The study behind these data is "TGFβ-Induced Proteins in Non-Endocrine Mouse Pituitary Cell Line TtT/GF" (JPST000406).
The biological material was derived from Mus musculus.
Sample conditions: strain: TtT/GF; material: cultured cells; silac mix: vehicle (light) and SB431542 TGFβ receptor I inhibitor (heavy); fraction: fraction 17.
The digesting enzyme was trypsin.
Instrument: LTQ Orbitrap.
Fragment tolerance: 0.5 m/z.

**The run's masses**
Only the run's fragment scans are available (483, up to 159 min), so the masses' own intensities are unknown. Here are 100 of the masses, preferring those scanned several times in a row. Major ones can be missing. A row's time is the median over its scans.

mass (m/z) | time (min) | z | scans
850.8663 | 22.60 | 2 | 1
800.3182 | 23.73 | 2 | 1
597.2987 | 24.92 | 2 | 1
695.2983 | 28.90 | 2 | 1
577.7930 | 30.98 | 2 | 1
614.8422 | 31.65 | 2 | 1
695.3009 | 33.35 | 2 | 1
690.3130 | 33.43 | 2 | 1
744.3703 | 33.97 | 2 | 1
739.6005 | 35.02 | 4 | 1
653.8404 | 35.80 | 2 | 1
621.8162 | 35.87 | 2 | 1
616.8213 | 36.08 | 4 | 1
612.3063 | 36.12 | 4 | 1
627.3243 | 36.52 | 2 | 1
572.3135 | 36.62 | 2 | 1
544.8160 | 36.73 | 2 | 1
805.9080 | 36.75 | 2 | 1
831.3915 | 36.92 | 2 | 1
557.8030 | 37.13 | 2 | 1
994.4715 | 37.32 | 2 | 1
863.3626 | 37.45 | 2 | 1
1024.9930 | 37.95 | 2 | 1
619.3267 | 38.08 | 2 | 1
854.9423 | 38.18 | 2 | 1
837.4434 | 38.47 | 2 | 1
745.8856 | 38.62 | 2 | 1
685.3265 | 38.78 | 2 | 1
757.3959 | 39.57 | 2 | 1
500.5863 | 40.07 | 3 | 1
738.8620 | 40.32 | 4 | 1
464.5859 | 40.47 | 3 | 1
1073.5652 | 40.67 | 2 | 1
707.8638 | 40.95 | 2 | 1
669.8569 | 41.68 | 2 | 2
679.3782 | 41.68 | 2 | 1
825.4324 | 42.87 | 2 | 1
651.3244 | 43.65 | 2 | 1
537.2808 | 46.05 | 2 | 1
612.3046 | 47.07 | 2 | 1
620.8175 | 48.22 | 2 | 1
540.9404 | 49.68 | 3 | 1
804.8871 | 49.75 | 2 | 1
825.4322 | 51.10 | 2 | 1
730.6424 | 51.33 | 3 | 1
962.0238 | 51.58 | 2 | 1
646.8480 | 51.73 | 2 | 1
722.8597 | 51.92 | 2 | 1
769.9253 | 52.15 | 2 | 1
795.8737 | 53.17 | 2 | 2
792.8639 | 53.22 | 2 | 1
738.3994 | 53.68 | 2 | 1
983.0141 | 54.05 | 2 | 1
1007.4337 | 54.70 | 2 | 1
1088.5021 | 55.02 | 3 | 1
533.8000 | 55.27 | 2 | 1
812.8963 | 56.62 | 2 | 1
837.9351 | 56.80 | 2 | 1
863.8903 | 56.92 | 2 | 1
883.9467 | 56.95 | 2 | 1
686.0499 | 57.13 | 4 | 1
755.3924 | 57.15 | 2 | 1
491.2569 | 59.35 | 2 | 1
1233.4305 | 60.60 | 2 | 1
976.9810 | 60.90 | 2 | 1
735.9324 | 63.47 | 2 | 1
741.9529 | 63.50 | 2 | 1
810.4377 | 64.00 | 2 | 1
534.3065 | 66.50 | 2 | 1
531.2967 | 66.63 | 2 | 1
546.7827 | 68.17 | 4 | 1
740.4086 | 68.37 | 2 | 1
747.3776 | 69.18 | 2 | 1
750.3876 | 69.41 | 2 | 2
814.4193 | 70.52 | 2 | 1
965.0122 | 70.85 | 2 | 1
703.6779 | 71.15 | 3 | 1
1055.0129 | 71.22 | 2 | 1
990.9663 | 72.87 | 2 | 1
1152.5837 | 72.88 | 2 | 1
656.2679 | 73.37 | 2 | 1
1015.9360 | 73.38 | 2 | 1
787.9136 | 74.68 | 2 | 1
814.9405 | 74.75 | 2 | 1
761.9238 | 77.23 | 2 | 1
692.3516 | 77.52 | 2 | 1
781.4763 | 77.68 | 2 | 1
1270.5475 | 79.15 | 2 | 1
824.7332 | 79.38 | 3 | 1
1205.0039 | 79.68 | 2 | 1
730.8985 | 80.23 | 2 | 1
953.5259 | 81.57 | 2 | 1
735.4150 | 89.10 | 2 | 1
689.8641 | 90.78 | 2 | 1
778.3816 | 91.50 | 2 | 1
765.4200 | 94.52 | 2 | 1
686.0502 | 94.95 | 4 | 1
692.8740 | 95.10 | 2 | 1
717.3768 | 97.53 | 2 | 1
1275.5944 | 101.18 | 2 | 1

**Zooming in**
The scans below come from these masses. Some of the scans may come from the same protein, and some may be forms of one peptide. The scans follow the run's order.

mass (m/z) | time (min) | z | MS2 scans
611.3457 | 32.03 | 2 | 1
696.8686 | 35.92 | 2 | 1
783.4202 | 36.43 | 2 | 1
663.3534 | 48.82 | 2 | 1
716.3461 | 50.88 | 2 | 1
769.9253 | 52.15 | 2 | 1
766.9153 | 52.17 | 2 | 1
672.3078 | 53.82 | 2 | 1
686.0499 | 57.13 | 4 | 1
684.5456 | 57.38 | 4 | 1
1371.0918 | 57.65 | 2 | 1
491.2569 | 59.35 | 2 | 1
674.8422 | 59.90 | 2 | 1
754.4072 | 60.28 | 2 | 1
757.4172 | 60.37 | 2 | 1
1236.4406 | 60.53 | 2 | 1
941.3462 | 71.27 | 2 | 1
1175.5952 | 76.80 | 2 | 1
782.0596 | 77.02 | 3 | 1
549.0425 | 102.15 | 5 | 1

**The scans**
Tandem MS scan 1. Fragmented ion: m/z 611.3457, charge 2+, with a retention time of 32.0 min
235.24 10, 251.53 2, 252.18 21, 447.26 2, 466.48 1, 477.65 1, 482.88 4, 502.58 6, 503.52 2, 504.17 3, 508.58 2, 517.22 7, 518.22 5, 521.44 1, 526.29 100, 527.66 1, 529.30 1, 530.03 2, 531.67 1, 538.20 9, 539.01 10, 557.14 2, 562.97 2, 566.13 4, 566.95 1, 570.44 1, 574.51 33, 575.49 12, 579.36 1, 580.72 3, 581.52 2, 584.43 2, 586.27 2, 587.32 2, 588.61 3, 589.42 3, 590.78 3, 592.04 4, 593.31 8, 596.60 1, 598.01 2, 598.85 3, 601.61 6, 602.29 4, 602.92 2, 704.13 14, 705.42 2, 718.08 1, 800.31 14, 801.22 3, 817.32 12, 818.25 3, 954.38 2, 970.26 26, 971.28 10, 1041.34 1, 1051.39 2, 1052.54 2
Call: GIPHLVTHDAR(+6.02) (prob. 99%)
Protein: Small ribosomal subunit protein eS4 (Rps4x, P62702)
Explained peaks: {"252.18": "y2", "504.17": "y4", "517.22": "y9-H2O²⁺", "526.29": "y9²⁺", "587.32": "y5-H2O", "602.29": "p-H2O²⁺", "704.13": "y6", "800.31": "y7-NH3", "801.22": "y7-NH3 13C", "817.32": "y7", "818.25": "y7 13C", "970.26": "b9", "971.28": "b9 13C"}

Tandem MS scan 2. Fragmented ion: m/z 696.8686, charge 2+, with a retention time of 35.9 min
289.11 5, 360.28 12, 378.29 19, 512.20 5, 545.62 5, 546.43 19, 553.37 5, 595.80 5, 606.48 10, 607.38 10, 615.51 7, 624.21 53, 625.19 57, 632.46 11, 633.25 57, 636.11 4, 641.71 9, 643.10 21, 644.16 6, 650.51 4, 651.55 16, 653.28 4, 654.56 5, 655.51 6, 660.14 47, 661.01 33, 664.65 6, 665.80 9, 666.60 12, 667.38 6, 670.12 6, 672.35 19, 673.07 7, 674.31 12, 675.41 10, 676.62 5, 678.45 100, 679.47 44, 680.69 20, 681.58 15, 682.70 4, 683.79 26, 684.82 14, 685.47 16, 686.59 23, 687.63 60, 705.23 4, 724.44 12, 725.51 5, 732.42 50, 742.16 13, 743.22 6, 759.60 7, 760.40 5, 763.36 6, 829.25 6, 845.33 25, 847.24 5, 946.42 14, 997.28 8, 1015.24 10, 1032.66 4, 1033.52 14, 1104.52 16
Call: C(+57.02)QASTIVSPAPGAK(+6.02) (prob. 99%)
Protein: Eukaryotic translation initiation factor 2D (Eif2d, Q61211)
Explained peaks: {"289.11": "b2", "378.29": "y4", "546.43": "y6", "633.25": "y7", "643.10": "b6-H2O", "687.63": "p-H2O²⁺", "732.42": "y8", "742.16": "b7-H2O", "829.25": "b8-H2O", "845.33": "y9", "847.24": "b8", "946.42": "y10", "997.28": "b10-H2O", "1015.24": "b10", "1033.52": "y11", "1104.52": "y12"}

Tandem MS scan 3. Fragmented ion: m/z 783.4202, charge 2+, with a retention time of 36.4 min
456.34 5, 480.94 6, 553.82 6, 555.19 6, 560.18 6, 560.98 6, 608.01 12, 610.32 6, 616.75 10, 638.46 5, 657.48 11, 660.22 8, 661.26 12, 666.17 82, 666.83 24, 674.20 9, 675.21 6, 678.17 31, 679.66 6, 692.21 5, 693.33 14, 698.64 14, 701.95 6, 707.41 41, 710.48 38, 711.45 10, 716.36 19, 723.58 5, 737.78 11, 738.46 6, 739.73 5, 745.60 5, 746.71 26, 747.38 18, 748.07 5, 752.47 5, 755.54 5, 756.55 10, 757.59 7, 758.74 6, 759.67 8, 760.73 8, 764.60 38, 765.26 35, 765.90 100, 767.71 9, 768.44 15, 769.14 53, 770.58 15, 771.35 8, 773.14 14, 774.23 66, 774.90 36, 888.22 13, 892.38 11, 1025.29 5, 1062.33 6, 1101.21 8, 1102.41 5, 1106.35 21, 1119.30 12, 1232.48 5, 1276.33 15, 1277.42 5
Call: AYVIGGLVDHNHHK(+6.02) (prob. 99%)
Protein: tRNA methyltransferase 10 homolog A (Trmt10a, A0A0R4J205)
Explained peaks: {"560.18": "y10²⁺", "616.75": "y11²⁺", "660.22": "y5-H2O", "666.17": "y12²⁺", "674.20": "b7", "678.17": "y5", "707.41": "b13²⁺", "773.14": "b8", "774.23": "p-H2O²⁺", "888.22": "b9", "892.38": "y7", "1025.29": "b10", "1062.33": "y9", "1101.21": "y10-H2O", "1119.30": "y10", "1232.48": "y11", "1276.33": "b12", "1277.42": "b12 13C"}

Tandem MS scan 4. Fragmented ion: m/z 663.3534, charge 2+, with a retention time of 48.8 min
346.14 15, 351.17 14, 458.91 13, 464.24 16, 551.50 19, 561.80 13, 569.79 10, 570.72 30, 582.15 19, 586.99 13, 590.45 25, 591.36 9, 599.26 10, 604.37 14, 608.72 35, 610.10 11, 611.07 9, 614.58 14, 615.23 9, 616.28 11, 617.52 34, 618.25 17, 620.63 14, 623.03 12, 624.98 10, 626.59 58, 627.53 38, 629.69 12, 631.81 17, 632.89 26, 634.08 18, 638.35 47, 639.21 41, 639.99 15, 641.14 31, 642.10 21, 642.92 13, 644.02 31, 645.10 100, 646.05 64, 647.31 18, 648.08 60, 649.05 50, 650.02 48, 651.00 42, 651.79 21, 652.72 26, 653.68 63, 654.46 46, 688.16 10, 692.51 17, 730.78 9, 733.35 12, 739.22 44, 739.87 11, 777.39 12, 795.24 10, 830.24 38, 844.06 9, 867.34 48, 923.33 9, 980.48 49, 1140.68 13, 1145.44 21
Call: NAC(+57.02)LQTSSLAVR(+6.02) (prob. 99%)
Protein: SCY1-like protein 2 (Scyl2, Q8CFE4)
Explained peaks: {"346.14": "b3", "351.17": "y3", "458.91": "b4", "464.24": "y4", "551.50": "y5", "570.72": "y10²⁺", "586.99": "b5", "638.35": "y6", "688.16": "b6", "739.22": "y7", "867.34": "y8", "980.48": "y9", "1140.68": "y10", "1145.44": "b11"}

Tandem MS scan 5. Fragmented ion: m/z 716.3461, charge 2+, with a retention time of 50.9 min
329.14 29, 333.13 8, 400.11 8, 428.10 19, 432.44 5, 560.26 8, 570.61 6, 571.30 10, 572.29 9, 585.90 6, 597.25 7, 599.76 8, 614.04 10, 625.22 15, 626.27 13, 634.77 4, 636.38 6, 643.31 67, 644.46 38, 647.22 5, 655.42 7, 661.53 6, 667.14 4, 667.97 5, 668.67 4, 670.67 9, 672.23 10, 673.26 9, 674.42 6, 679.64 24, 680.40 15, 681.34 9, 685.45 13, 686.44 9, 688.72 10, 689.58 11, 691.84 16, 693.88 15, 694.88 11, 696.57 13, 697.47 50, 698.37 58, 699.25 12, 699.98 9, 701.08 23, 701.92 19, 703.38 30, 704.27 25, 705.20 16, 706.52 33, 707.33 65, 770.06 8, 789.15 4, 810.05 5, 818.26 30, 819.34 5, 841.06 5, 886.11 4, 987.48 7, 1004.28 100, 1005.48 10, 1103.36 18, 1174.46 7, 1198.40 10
Call: C(+57.02)PAVWNGSGAVSAR (prob. 99%)
Protein: Syntaxin-binding protein 3 (Stxbp3, Q60770)
Explained peaks: {"329.14": "b3", "333.13": "y3", "400.11": "a4", "428.10": "b4", "560.26": "y6", "614.04": "b5", "636.38": "y13²⁺", "647.22": "y7", "707.33": "p-H2O²⁺", "818.26": "y9", "819.34": "y9 13C", "987.48": "y10-NH3", "1004.28": "y10", "1005.48": "y10 13C", "1103.36": "y11", "1174.46": "y12"}

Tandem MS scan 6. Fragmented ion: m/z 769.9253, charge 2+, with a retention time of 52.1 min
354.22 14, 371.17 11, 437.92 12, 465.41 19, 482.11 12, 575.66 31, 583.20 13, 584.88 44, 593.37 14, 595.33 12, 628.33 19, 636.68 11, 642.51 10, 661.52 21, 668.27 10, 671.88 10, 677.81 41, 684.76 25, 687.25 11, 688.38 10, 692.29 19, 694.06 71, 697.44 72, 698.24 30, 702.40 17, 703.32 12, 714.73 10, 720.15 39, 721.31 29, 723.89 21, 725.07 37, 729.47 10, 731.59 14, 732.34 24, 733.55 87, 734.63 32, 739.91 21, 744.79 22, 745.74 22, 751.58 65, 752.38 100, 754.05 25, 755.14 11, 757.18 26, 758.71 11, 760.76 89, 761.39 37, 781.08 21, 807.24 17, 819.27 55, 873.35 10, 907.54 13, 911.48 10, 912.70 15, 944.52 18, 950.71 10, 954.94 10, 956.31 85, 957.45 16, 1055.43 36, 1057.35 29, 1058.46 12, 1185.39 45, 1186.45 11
Call: ALADLVHSHIQSNK(+6.02) (prob. 99%)
Protein: Ferrochelatase, mitochondrial (Fech, P22315)
Explained peaks: {"354.22": "y3", "371.17": "b4", "482.11": "y4", "583.20": "b6", "584.88": "y10²⁺", "595.33": "y5", "677.81": "y12²⁺", "720.15": "b7", "732.34": "y6", "760.76": "p-H2O²⁺", "807.24": "b8", "819.27": "y7", "944.52": "b9", "956.31": "y8", "957.45": "y8 13C", "1055.43": "y9", "1057.35": "b10", "1058.46": "b10 13C", "1185.39": "b11", "1186.45": "b11 13C"}

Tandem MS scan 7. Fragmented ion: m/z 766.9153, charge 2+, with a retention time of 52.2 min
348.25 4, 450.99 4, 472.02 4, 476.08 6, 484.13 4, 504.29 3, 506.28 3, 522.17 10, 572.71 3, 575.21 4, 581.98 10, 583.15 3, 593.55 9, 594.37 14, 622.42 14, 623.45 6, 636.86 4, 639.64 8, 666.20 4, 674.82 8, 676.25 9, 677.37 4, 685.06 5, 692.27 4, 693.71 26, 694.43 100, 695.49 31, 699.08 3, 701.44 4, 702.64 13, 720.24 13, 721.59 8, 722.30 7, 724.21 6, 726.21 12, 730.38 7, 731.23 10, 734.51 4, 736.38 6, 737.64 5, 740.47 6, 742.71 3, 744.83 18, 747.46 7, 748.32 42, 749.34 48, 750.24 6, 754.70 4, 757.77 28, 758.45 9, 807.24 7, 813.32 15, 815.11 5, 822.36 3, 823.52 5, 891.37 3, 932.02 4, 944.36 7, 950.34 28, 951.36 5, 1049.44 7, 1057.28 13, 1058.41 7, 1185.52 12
Against scan 6, the neutral mass is about 6.02 Da lighter. The peaks in common include that scan's b7, b8, b9 and b11. Moved by the same mass: that scan's y4 to 476.08, y6 to 726.21, y7 to 813.32, y8 to 950.34, y9 to 1049.44.
Call: ALADLVHSHIQSNK (prob. 99%)
Protein: Ferrochelatase, mitochondrial (Fech, P22315)
Explained peaks: {"476.08": "y4", "484.13": "b5", "581.98": "y10²⁺", "674.82": "y12²⁺", "692.27": "a7", "693.71": "b13²⁺", "720.24": "b7", "726.21": "y6", "731.23": "y13²⁺", "757.77": "p-H2O²⁺", "807.24": "b8", "813.32": "y7", "944.36": "b9", "950.34": "y8", "951.36": "y8 13C", "1049.44": "y9", "1185.52": "b11"}

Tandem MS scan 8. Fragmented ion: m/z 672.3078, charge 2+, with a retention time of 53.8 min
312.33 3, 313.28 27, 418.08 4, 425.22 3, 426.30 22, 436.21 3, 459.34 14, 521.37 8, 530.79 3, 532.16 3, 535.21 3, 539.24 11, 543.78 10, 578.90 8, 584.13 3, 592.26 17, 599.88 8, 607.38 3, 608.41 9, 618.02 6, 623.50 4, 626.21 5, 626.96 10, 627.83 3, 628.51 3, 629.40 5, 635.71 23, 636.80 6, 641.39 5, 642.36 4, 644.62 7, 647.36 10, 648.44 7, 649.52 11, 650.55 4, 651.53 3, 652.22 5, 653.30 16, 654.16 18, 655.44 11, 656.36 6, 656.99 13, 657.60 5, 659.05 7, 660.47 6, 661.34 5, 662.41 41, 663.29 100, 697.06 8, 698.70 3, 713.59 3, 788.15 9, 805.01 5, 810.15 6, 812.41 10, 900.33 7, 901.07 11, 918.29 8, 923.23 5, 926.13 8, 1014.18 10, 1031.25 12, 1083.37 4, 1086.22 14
Call: C(+57.02)PC(+57.02)NC(+57.02)LLIC(+57.02)K(+6.02) (prob. 99%)
Protein: Type 1 phosphatidylinositol 4,5-bisphosphate 4-phosphatase (Pip4p1, Q3TWL2) (or a close relative)
Explained peaks: {"313.28": "y2", "418.08": "b3", "426.30": "y3", "521.37": "y4-H2O", "532.16": "b4", "539.24": "y4", "543.78": "y8²⁺", "592.26": "y9²⁺", "652.22": "y5", "663.29": "p-H2O²⁺", "788.15": "b6-NH3", "812.41": "y6", "900.33": "b7-H2O", "918.29": "b7", "1031.25": "b8", "1086.22": "y8"}

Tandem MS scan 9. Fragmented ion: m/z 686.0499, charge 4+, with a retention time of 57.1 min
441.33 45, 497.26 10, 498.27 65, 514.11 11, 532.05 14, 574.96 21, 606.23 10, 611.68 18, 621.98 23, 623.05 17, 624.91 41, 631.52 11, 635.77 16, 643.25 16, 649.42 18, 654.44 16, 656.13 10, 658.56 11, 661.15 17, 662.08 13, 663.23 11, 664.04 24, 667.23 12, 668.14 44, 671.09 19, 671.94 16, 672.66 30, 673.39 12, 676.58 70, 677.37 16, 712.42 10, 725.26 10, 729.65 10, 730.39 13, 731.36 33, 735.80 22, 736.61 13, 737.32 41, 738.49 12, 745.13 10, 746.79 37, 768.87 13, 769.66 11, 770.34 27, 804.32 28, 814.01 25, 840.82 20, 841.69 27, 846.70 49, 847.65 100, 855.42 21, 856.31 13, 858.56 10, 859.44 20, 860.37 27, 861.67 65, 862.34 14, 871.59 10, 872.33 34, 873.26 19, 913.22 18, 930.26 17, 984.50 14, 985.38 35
Call: SLTMVEDNEDDDEDGEELLHHHR(+6.02) (prob. 90%)
Protein: Prelamin-A/C (Lmna, P48678)
Explained peaks: {"498.27": "y12³⁺", "624.91": "y10²⁺ or b11²⁺", "737.32": "y18³⁺", "746.79": "y12²⁺", "804.32": "y13²⁺", "861.67": "y14²⁺"}

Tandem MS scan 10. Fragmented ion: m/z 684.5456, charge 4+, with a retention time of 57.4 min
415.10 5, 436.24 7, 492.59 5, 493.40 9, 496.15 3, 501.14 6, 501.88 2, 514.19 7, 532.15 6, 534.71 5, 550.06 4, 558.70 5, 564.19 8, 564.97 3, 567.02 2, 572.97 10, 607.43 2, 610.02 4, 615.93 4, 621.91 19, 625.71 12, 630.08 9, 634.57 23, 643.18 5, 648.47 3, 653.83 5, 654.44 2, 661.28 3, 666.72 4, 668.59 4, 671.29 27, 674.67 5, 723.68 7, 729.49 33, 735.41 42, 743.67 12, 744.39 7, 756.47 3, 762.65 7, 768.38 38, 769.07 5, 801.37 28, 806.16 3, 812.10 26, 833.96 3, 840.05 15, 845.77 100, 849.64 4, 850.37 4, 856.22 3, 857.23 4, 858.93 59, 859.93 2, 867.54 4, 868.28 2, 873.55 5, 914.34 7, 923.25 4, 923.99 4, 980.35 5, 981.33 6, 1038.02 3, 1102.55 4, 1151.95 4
Compared with scan 9, this peptide measures about 6.02 Da lighter. Shifted by that mass, divided by the ion's charge: that scan's y12²⁺ to 743.67, y13²⁺ to 801.37, y14²⁺ to 858.93, y18³⁺ to 735.41.
Call: SLTMVEDNEDDDEDGEELLHHHR (prob. 99%)
Protein: Prelamin-A/C (Lmna, P48678)
Explained peaks: {"532.15": "b5", "572.97": "y14³⁺", "621.91": "y10²⁺", "625.71": "b11²⁺", "661.28": "b6", "729.49": "y18-H2O³⁺", "735.41": "y18³⁺", "743.67": "y12²⁺", "768.38": "y19³⁺", "801.37": "y13²⁺", "812.10": "y20³⁺", "840.05": "y21-H2O³⁺ or y21-NH3³⁺", "845.77": "y21³⁺", "858.93": "y14²⁺", "1038.02": "y17²⁺", "1102.55": "y18²⁺", "1151.95": "y19²⁺"}

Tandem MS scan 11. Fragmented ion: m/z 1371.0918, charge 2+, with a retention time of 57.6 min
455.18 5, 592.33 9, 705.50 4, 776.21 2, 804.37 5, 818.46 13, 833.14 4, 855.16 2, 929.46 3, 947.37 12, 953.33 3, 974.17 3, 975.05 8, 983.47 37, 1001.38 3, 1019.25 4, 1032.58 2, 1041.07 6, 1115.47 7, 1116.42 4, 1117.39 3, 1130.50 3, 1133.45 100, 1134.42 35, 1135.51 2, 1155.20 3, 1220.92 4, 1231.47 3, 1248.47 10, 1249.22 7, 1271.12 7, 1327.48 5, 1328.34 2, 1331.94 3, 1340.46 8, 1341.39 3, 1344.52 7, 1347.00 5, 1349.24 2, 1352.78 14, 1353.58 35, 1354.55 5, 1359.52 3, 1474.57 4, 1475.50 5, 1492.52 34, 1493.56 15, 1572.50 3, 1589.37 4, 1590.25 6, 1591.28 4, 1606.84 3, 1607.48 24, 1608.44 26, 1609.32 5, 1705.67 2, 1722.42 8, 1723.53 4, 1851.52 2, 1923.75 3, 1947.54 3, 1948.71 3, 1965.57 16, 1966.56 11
Call: SLTMVEDNEDDDEDGEELLHHHR(+6.02) (prob. 99%)
Protein: Prelamin-A/C (Lmna, P48678)
Explained peaks: {"455.18": "y3", "592.33": "y4", "705.50": "y5", "776.21": "b7", "804.37": "y13²⁺", "818.46": "y6", "929.46": "y7-H2O", "947.37": "y7", "983.47": "y16²⁺", "1001.38": "b9-H2O", "1019.25": "b9", "1041.07": "y17²⁺", "1115.47": "y9-H2O", "1133.45": "y9", "1248.47": "y10", "1249.22": "b11", "1271.12": "y21²⁺", "1327.48": "y22²⁺", "1359.52": "y11-H2O", "1474.57": "y12-H2O", "1492.52": "y12", "1607.48": "y13", "1705.67": "y14-NH3", "1851.52": "y15", "1923.75": "b17", "1947.54": "y16-H2O", "1965.57": "y16", "1966.56": "y16 13C"}

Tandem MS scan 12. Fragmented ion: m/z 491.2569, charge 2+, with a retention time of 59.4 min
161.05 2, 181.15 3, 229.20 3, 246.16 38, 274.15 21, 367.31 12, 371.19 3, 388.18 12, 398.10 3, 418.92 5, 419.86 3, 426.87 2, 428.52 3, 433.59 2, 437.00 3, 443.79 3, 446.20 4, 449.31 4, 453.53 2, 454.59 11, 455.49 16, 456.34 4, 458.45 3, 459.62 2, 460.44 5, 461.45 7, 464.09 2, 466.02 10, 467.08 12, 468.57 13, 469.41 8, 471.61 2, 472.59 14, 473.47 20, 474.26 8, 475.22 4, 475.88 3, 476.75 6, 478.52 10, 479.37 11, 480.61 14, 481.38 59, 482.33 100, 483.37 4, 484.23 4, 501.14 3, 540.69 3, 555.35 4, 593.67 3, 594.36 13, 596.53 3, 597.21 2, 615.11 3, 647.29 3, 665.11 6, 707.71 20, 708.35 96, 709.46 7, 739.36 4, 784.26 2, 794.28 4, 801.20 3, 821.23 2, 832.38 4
Call: C(+57.02)ININWR(+6.02) (prob. 99%)
Protein: Prolow-density lipoprotein receptor-related protein 1 (Lrp1, Q91ZX7)
Explained peaks: {"181.15": "y1", "246.16": "a2", "274.15": "b2", "367.31": "y2", "371.19": "b3-NH3", "388.18": "b3", "481.38": "y3", "482.33": "p-H2O²⁺", "484.23": "b4-NH3", "594.36": "y4", "597.21": "b5-H2O", "708.35": "y5", "709.46": "y5 13C"}

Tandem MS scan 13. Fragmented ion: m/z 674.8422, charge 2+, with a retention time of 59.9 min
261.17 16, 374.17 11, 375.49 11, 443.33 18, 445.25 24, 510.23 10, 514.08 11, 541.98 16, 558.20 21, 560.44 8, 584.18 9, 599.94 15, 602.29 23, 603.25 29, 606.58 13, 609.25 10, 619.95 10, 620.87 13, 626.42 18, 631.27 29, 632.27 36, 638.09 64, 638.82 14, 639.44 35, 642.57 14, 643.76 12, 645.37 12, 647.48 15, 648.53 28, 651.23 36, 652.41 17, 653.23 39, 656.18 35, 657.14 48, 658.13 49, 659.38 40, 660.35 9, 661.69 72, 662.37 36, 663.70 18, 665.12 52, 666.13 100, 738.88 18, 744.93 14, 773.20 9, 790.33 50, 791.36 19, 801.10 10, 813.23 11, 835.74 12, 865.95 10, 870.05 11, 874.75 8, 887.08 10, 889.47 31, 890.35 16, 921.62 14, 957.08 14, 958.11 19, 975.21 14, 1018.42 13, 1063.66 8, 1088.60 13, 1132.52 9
Call: C(+57.02)GNQVMTLALNK (prob. 99%)
Protein: Endoglin (Eng, Q63961)
Explained peaks: {"261.17": "y2", "374.17": "y3", "445.25": "y4", "558.20": "y5", "659.38": "y6", "660.35": "y6 13C", "666.13": "p-H2O²⁺", "773.20": "b7-H2O", "790.33": "y7", "889.47": "y8", "890.35": "y8 13C", "1088.60": "b10"}

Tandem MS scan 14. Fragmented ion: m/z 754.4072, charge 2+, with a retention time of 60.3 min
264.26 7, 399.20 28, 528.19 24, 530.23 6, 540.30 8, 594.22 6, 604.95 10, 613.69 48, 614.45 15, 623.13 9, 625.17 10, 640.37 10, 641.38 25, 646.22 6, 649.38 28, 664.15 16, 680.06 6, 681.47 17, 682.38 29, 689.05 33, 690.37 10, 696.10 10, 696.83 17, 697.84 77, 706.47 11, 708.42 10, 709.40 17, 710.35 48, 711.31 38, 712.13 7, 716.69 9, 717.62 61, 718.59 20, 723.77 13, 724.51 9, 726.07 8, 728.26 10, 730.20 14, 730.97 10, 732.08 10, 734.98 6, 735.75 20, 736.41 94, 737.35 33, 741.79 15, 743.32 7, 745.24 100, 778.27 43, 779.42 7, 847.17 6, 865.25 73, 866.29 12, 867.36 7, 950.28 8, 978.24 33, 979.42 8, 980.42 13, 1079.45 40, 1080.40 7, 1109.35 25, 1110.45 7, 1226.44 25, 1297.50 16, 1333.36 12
Call: LPAFTLSHLESHR (prob. 99%)
Protein: BOS complex subunit NCLN (Ncln, Q8VCM8)
Explained peaks: {"264.26": "b3-H2O", "399.20": "y3", "528.19": "y4", "530.23": "b5", "540.30": "y9²⁺", "613.69": "y10²⁺", "623.13": "y5-H2O", "625.17": "b6-H2O", "640.37": "y11-H2O²⁺", "641.38": "y5", "649.38": "y11²⁺", "697.84": "y12²⁺", "730.20": "b7", "745.24": "p-H2O²⁺", "778.27": "y6", "779.42": "y6 13C", "847.17": "y7-H2O", "865.25": "y7", "866.29": "y7 13C", "978.24": "y8", "979.42": "y8 13C", "980.42": "b9", "1079.45": "y9", "1080.40": "y9 13C", "1109.35": "b10", "1110.45": "b10 13C", "1226.44": "y10", "1297.50": "y11"}

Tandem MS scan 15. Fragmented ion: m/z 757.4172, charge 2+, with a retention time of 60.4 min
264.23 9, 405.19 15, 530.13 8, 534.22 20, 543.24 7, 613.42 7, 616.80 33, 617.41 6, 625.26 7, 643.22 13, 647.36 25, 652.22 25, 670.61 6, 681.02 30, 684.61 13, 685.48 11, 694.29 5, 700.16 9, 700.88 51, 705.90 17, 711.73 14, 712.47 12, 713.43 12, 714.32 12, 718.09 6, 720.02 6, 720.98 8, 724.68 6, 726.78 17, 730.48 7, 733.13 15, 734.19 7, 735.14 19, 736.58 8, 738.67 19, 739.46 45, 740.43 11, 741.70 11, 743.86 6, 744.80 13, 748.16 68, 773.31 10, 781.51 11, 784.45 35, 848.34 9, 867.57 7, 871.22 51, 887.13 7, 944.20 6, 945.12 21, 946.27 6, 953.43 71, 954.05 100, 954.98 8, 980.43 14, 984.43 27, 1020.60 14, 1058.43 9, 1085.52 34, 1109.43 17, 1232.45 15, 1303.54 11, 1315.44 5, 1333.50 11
Relative to scan 14, this peptide measures about 6.02 Da heavier. The peaks in common include scan 14's b5, b7, b9 and b10. Shifted by that mass: that scan's y3 to 405.19, y4 to 534.22, y5 to 647.36, y6 to 784.45, y7 to 871.22.
Call: LPAFTLSHLESHR(+6.02) (prob. 99%)
Protein: BOS complex subunit NCLN (Ncln, Q8VCM8)
Explained peaks: {"264.23": "b3-H2O", "405.19": "y3", "530.13": "b5", "534.22": "y4", "543.24": "y9²⁺", "616.80": "y10²⁺", "625.26": "b6-H2O", "643.22": "b6", "647.36": "y5", "652.22": "y11²⁺", "700.88": "y12²⁺", "712.47": "b7-H2O", "730.48": "b7", "748.16": "p-H2O²⁺", "784.45": "y6", "867.57": "b8", "871.22": "y7", "980.43": "b9", "984.43": "y8", "1085.52": "y9", "1109.43": "b10", "1232.45": "y10", "1303.54": "y11", "1315.44": "b12-H2O", "1333.50": "b12"}

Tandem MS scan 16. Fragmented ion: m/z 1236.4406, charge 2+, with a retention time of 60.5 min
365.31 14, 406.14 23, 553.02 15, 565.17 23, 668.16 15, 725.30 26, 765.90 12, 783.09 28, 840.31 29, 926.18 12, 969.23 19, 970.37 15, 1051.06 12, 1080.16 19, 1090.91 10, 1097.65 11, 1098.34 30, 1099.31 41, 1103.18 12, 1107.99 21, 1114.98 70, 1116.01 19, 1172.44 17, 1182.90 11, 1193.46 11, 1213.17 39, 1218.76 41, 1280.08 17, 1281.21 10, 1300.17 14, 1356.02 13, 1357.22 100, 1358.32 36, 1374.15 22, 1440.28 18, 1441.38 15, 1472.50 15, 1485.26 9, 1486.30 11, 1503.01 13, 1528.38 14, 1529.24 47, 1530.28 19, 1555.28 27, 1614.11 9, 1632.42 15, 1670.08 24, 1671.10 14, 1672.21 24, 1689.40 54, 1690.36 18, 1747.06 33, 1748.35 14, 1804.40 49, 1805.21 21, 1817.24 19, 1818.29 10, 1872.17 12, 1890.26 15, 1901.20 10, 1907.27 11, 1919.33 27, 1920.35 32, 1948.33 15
Call: C(+57.02)NMFDDC(+57.02)GDGSDEEDC(+57.02)SIDPK(+6.02) (prob. 99%)
Protein: Prolow-density lipoprotein receptor-related protein 1 (Lrp1, Q91ZX7)
Explained peaks: {"553.02": "b4", "565.17": "y5", "668.16": "b5", "725.30": "y6", "765.90": "b6-NH3", "783.09": "b6", "840.31": "y7", "926.18": "b7-NH3", "969.23": "y8", "970.37": "y8 13C", "1080.16": "y9-H2O", "1098.34": "y9", "1099.31": "y19²⁺", "1114.98": "b9", "1116.01": "b9 13C", "1213.17": "y10", "1300.17": "y11", "1356.02": "b12-H2O", "1357.22": "y12", "1358.32": "y12 13C", "1374.15": "b12", "1472.50": "y13", "1485.26": "b13-H2O", "1486.30": "b13-NH3", "1503.01": "b13", "1529.24": "y14", "1530.28": "y14 13C", "1614.11": "b14-H2O", "1632.42": "b14", "1689.40": "y15", "1690.36": "y15 13C", "1747.06": "b15", "1804.40": "y16", "1805.21": "y16 13C", "1890.26": "b16-NH3", "1907.27": "b16", "1919.33": "y17", "1920.35": "y17 13C"}

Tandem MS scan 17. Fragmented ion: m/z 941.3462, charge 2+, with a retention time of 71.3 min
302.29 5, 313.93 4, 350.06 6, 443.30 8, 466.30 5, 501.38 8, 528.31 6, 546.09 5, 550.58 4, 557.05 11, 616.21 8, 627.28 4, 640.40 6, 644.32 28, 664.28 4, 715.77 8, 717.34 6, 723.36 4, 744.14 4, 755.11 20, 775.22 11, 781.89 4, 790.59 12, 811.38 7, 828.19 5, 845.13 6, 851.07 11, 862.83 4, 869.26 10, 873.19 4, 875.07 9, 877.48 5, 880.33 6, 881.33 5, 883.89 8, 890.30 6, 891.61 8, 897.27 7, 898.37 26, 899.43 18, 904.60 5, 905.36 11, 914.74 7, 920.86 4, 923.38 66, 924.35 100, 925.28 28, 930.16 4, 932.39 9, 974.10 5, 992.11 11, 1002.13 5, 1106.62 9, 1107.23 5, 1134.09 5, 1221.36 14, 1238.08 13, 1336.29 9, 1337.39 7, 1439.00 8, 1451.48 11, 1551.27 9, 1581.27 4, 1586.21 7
Call: DWEDDSDEDMSNFDR(+6.02) (prob. 99%)
Protein: Prostaglandin E synthase 3 (Ptges3, Q9R0Q7)
Explained peaks: {"443.30": "y3", "546.09": "b4", "557.05": "y4", "627.28": "y5-NH3", "644.32": "y5", "775.22": "y6", "790.59": "y13²⁺", "845.13": "b7-H2O", "873.19": "y7-NH3", "883.89": "y14²⁺", "890.30": "y7", "932.39": "p-H2O²⁺", "974.10": "b8-H2O", "992.11": "b8", "1002.13": "y8-NH3", "1107.23": "b9", "1221.36": "y10", "1238.08": "b10", "1336.29": "y11", "1337.39": "y11 13C", "1451.48": "y12", "1586.21": "b13"}

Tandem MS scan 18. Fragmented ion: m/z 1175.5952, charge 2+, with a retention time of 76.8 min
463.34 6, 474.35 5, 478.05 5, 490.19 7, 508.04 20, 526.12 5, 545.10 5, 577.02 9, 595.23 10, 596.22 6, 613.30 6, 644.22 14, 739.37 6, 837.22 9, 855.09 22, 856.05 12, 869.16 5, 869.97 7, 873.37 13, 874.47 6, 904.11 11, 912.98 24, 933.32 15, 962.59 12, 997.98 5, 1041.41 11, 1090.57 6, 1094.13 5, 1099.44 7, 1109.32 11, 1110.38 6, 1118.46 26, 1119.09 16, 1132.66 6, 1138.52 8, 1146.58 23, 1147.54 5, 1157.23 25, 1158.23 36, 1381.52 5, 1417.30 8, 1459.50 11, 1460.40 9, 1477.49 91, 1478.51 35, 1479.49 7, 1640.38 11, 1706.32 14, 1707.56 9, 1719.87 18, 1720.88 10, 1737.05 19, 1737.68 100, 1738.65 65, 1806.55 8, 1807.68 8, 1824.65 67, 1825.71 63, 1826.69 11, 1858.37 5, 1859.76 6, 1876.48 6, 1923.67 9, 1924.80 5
Call: GGPGSAVSPYPSFNVSSDVAALHK(+6.02) (prob. 99%)
Protein: Annexin A1 (Anxa1, P10107)
Explained peaks: {"474.35": "y4", "508.04": "b7-H2O", "526.12": "b7", "545.10": "y5", "595.23": "b8-H2O", "613.30": "b8", "644.22": "y6", "739.37": "y14²⁺", "855.09": "b10-H2O", "856.05": "b10-H2O 13C", "869.16": "y16²⁺", "873.37": "b10", "874.47": "b10 13C", "912.98": "y17²⁺", "933.32": "y9", "962.59": "y18²⁺", "997.98": "y19²⁺", "1041.41": "y20²⁺", "1099.44": "b23²⁺", "1109.32": "y22-H2O²⁺", "1118.46": "y22²⁺", "1146.58": "y11", "1147.54": "y11 13C", "1417.30": "b15", "1459.50": "y14-H2O", "1460.40": "y14-H2O 13C", "1477.49": "y14", "1478.51": "y14 13C", "1640.38": "y15", "1706.32": "b18", "1737.68": "y16", "1738.65": "y16 13C", "1824.65": "y17", "1825.71": "y17 13C", "1859.76": "b20-NH3", "1876.48": "b20", "1923.67": "y18", "1924.80": "y18 13C"}

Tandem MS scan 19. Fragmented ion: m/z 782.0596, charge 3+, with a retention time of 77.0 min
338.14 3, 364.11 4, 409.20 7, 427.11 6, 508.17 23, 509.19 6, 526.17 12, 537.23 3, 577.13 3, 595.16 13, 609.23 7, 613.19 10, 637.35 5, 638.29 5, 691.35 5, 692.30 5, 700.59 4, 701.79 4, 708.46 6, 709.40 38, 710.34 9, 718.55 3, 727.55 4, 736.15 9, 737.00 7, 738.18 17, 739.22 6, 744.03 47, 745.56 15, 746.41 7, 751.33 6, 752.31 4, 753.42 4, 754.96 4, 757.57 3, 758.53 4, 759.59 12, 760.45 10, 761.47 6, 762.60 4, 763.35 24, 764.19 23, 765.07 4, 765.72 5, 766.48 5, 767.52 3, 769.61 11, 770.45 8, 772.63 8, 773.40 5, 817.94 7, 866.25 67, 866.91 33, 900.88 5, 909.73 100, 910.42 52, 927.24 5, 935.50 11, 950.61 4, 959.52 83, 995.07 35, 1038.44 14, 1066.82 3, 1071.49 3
Against scan 18, this peptide measures about 6.02 Da lighter. The peaks in common include scan 18's b7 and b8. Shifted by that mass, divided by the ion's charge: scan 18's y16²⁺ to 866.25, y17²⁺ to 909.73, y18²⁺ to 959.52, y19²⁺ to 995.07, y20²⁺ to 1038.44.
Call: GGPGSAVSPYPSFNVSSDVAALHK (prob. 90%)
Protein: Annexin A1 (Anxa1, P10107)
Explained peaks: {"338.14": "b5-H2O", "409.20": "b6-H2O", "427.11": "b6", "508.17": "b7-H2O", "509.19": "b7-H2O 13C", "526.17": "b7", "595.16": "b8-H2O", "613.19": "b8", "692.30": "b9-H2O", "709.40": "b15²⁺", "736.15": "y14²⁺ or y7-NH3", "744.03": "b16-H2O²⁺ or y22³⁺", "753.42": "y7", "763.35": "y23³⁺", "817.94": "y15²⁺", "866.25": "y16²⁺", "909.73": "y17²⁺", "959.52": "y18²⁺", "995.07": "y19²⁺", "1038.44": "y20²⁺"}

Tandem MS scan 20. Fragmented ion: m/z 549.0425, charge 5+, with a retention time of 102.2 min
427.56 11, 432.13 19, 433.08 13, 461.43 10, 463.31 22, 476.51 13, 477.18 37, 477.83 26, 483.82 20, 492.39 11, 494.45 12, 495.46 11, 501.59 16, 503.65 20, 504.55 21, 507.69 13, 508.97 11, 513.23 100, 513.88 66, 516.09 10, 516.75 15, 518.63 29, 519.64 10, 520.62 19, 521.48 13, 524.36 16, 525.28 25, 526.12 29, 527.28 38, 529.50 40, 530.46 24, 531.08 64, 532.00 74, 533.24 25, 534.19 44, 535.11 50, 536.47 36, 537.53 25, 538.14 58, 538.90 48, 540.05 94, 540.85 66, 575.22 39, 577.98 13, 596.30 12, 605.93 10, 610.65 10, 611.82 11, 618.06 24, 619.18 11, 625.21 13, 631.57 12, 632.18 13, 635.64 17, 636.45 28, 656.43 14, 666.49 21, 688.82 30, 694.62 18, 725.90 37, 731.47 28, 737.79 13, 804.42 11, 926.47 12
Call: SLTMVEDNEDDDEDGEELLHHHR(+6.02) (prob. 25%)
Protein: Prelamin-A/C (Lmna, P48678), if the peptide is right
Explained peaks: {"804.42": "y13²⁺", "926.47": "y15²⁺"}

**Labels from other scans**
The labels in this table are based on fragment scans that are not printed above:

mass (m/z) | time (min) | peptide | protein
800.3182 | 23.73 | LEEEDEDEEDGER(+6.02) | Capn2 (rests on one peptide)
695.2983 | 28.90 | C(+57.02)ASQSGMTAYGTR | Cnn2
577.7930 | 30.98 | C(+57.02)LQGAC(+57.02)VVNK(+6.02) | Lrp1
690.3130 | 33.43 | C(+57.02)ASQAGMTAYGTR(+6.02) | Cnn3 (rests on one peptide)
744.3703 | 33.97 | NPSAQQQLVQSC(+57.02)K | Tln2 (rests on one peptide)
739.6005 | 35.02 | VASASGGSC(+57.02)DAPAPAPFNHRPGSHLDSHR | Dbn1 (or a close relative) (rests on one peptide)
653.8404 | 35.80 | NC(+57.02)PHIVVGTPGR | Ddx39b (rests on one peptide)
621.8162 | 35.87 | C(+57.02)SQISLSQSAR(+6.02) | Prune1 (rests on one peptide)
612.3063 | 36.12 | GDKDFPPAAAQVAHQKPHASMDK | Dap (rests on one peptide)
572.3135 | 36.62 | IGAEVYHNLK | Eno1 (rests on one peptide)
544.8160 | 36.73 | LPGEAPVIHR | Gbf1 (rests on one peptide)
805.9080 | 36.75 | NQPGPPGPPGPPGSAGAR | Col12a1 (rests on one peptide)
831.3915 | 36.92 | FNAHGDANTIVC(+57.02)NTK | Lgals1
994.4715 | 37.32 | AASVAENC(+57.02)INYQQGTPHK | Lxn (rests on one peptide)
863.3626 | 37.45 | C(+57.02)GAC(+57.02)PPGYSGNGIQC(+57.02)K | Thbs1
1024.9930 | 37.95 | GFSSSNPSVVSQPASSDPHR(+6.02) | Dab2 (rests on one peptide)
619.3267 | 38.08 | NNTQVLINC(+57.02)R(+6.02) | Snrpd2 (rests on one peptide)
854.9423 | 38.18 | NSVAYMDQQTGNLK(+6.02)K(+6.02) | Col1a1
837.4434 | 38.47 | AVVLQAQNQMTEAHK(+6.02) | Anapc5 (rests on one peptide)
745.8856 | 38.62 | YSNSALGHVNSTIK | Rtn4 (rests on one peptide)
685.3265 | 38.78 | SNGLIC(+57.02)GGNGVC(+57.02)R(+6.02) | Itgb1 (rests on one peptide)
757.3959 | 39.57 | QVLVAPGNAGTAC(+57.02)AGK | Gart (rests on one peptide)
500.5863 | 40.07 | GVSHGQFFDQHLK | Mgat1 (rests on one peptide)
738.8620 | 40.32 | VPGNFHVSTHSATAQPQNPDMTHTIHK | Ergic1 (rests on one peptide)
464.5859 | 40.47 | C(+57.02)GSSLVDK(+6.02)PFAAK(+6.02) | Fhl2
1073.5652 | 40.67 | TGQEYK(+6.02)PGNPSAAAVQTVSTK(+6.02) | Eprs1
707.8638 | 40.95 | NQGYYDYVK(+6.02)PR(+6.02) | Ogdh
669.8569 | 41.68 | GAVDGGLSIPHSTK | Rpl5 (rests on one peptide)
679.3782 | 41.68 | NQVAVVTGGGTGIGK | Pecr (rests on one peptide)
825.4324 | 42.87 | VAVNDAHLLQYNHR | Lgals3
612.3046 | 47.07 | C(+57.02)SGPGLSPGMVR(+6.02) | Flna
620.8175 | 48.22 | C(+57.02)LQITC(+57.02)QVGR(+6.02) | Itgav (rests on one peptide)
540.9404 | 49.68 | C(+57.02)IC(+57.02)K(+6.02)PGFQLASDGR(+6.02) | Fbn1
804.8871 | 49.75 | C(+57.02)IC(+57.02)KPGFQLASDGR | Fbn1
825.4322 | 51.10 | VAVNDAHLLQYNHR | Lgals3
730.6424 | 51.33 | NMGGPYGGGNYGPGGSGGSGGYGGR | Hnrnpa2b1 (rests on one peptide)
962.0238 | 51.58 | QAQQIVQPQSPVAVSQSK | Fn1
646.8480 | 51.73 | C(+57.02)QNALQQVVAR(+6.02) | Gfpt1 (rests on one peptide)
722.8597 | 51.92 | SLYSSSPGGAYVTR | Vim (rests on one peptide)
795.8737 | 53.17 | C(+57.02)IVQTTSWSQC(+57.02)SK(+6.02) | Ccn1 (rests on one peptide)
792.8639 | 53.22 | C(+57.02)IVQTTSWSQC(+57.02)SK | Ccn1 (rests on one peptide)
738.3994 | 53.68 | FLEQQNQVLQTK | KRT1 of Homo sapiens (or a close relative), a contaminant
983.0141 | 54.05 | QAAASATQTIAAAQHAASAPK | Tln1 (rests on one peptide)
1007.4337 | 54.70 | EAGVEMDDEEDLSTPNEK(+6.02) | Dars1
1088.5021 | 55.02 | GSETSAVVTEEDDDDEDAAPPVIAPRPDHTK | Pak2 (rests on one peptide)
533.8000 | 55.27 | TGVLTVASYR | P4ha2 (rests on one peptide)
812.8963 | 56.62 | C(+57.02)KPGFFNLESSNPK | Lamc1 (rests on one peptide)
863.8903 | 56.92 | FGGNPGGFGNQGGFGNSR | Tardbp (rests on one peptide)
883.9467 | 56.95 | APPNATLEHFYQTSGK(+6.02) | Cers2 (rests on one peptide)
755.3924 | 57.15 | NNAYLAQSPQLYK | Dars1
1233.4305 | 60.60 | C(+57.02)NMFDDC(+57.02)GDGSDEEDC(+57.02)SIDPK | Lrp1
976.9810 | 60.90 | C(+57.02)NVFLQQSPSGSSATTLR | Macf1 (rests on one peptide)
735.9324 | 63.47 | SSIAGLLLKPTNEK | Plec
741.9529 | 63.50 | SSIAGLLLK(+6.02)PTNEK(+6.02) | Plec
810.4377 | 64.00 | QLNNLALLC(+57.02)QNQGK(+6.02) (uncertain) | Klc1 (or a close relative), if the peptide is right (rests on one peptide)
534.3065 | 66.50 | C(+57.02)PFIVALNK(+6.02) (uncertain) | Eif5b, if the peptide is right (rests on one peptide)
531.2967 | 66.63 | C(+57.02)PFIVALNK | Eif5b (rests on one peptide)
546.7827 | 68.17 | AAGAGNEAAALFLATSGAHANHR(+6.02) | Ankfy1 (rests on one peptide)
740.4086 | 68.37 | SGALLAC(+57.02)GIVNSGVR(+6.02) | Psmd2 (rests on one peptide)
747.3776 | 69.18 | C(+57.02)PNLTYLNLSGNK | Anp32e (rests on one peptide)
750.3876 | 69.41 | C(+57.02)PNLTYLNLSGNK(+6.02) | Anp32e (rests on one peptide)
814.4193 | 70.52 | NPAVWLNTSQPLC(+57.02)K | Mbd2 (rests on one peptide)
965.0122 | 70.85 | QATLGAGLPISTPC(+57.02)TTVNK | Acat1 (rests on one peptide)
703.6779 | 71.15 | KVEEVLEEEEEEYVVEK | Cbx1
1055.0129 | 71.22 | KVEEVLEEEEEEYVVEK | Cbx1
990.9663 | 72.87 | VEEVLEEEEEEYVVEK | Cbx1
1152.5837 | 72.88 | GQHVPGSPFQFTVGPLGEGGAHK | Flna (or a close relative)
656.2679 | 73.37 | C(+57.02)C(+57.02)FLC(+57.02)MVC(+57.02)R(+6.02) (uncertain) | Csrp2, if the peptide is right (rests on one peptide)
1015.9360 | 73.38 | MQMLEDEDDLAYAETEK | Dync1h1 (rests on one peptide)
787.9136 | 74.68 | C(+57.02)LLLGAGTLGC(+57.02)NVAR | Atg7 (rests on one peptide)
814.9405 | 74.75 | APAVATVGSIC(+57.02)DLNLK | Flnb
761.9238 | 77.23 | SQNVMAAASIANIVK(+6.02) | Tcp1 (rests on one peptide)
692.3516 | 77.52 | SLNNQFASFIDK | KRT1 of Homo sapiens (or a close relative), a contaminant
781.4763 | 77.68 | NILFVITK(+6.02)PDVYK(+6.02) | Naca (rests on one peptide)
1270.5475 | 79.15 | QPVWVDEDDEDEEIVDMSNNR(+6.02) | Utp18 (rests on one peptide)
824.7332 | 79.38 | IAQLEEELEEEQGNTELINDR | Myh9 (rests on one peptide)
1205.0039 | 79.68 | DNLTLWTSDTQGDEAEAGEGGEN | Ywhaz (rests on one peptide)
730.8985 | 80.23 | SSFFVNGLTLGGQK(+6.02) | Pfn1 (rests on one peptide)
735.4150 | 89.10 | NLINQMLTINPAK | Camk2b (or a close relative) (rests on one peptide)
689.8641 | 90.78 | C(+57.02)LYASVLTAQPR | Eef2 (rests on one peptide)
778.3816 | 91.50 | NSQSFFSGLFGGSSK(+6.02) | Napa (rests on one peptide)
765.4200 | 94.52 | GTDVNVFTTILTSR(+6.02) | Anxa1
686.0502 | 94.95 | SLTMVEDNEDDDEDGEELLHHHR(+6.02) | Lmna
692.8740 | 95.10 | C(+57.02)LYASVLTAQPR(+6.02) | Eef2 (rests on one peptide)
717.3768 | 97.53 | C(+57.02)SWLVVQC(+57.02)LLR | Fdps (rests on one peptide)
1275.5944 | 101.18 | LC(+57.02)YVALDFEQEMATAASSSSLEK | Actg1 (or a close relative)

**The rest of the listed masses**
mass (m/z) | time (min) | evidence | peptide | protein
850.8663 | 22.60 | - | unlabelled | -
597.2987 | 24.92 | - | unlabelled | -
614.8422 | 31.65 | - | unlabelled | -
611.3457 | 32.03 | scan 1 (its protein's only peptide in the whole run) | GIPHLVTHDAR(+6.02) | Rps4x (rests on one peptide)
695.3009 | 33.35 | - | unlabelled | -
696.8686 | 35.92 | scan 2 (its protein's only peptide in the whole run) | C(+57.02)QASTIVSPAPGAK(+6.02) | Eif2d (rests on one peptide)
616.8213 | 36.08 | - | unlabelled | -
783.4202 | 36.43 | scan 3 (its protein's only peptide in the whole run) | AYVIGGLVDHNHHK(+6.02) | Trmt10a (rests on one peptide)
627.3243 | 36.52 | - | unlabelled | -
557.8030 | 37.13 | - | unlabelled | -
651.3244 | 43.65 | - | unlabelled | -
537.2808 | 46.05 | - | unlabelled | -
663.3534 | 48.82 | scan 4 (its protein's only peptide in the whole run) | NAC(+57.02)LQTSSLAVR(+6.02) | Scyl2 (rests on one peptide)
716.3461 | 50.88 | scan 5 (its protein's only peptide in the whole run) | C(+57.02)PAVWNGSGAVSAR | Stxbp3 (rests on one peptide)
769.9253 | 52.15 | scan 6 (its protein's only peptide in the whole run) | ALADLVHSHIQSNK(+6.02) | Fech (rests on one peptide)
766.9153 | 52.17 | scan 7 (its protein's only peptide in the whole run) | ALADLVHSHIQSNK | Fech (rests on one peptide)
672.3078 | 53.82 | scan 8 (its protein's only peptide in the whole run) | C(+57.02)PC(+57.02)NC(+57.02)LLIC(+57.02)K(+6.02) | Pip4p1 (or a close relative) (rests on one peptide)
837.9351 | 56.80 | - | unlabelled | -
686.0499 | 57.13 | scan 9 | SLTMVEDNEDDDEDGEELLHHHR(+6.02) | Lmna
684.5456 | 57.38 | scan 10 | SLTMVEDNEDDDEDGEELLHHHR | Lmna
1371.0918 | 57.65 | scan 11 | SLTMVEDNEDDDEDGEELLHHHR(+6.02) | Lmna
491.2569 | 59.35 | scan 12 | C(+57.02)ININWR(+6.02) | Lrp1
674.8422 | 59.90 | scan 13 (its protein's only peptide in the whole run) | C(+57.02)GNQVMTLALNK | Eng (rests on one peptide)
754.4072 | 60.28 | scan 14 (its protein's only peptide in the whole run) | LPAFTLSHLESHR | Ncln (rests on one peptide)
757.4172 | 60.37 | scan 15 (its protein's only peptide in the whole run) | LPAFTLSHLESHR(+6.02) | Ncln (rests on one peptide)
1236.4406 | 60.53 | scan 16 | C(+57.02)NMFDDC(+57.02)GDGSDEEDC(+57.02)SIDPK(+6.02) | Lrp1
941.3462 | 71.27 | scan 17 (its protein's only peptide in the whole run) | DWEDDSDEDMSNFDR(+6.02) | Ptges3 (rests on one peptide)
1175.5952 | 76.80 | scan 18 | GGPGSAVSPYPSFNVSSDVAALHK(+6.02) | Anxa1
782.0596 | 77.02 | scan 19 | GGPGSAVSPYPSFNVSSDVAALHK | Anxa1
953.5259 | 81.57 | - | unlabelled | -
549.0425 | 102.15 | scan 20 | SLTMVEDNEDDDEDGEELLHHHR(+6.02) (only a guess) | Lmna, if the peptide is right

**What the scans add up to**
- Scans 12 and 16: 2 peptides of Prolow-density lipoprotein receptor-related protein 1 (Lrp1, Q91ZX7). These scans cover residues 990-996 and 3762-3782 of its 4545 residues.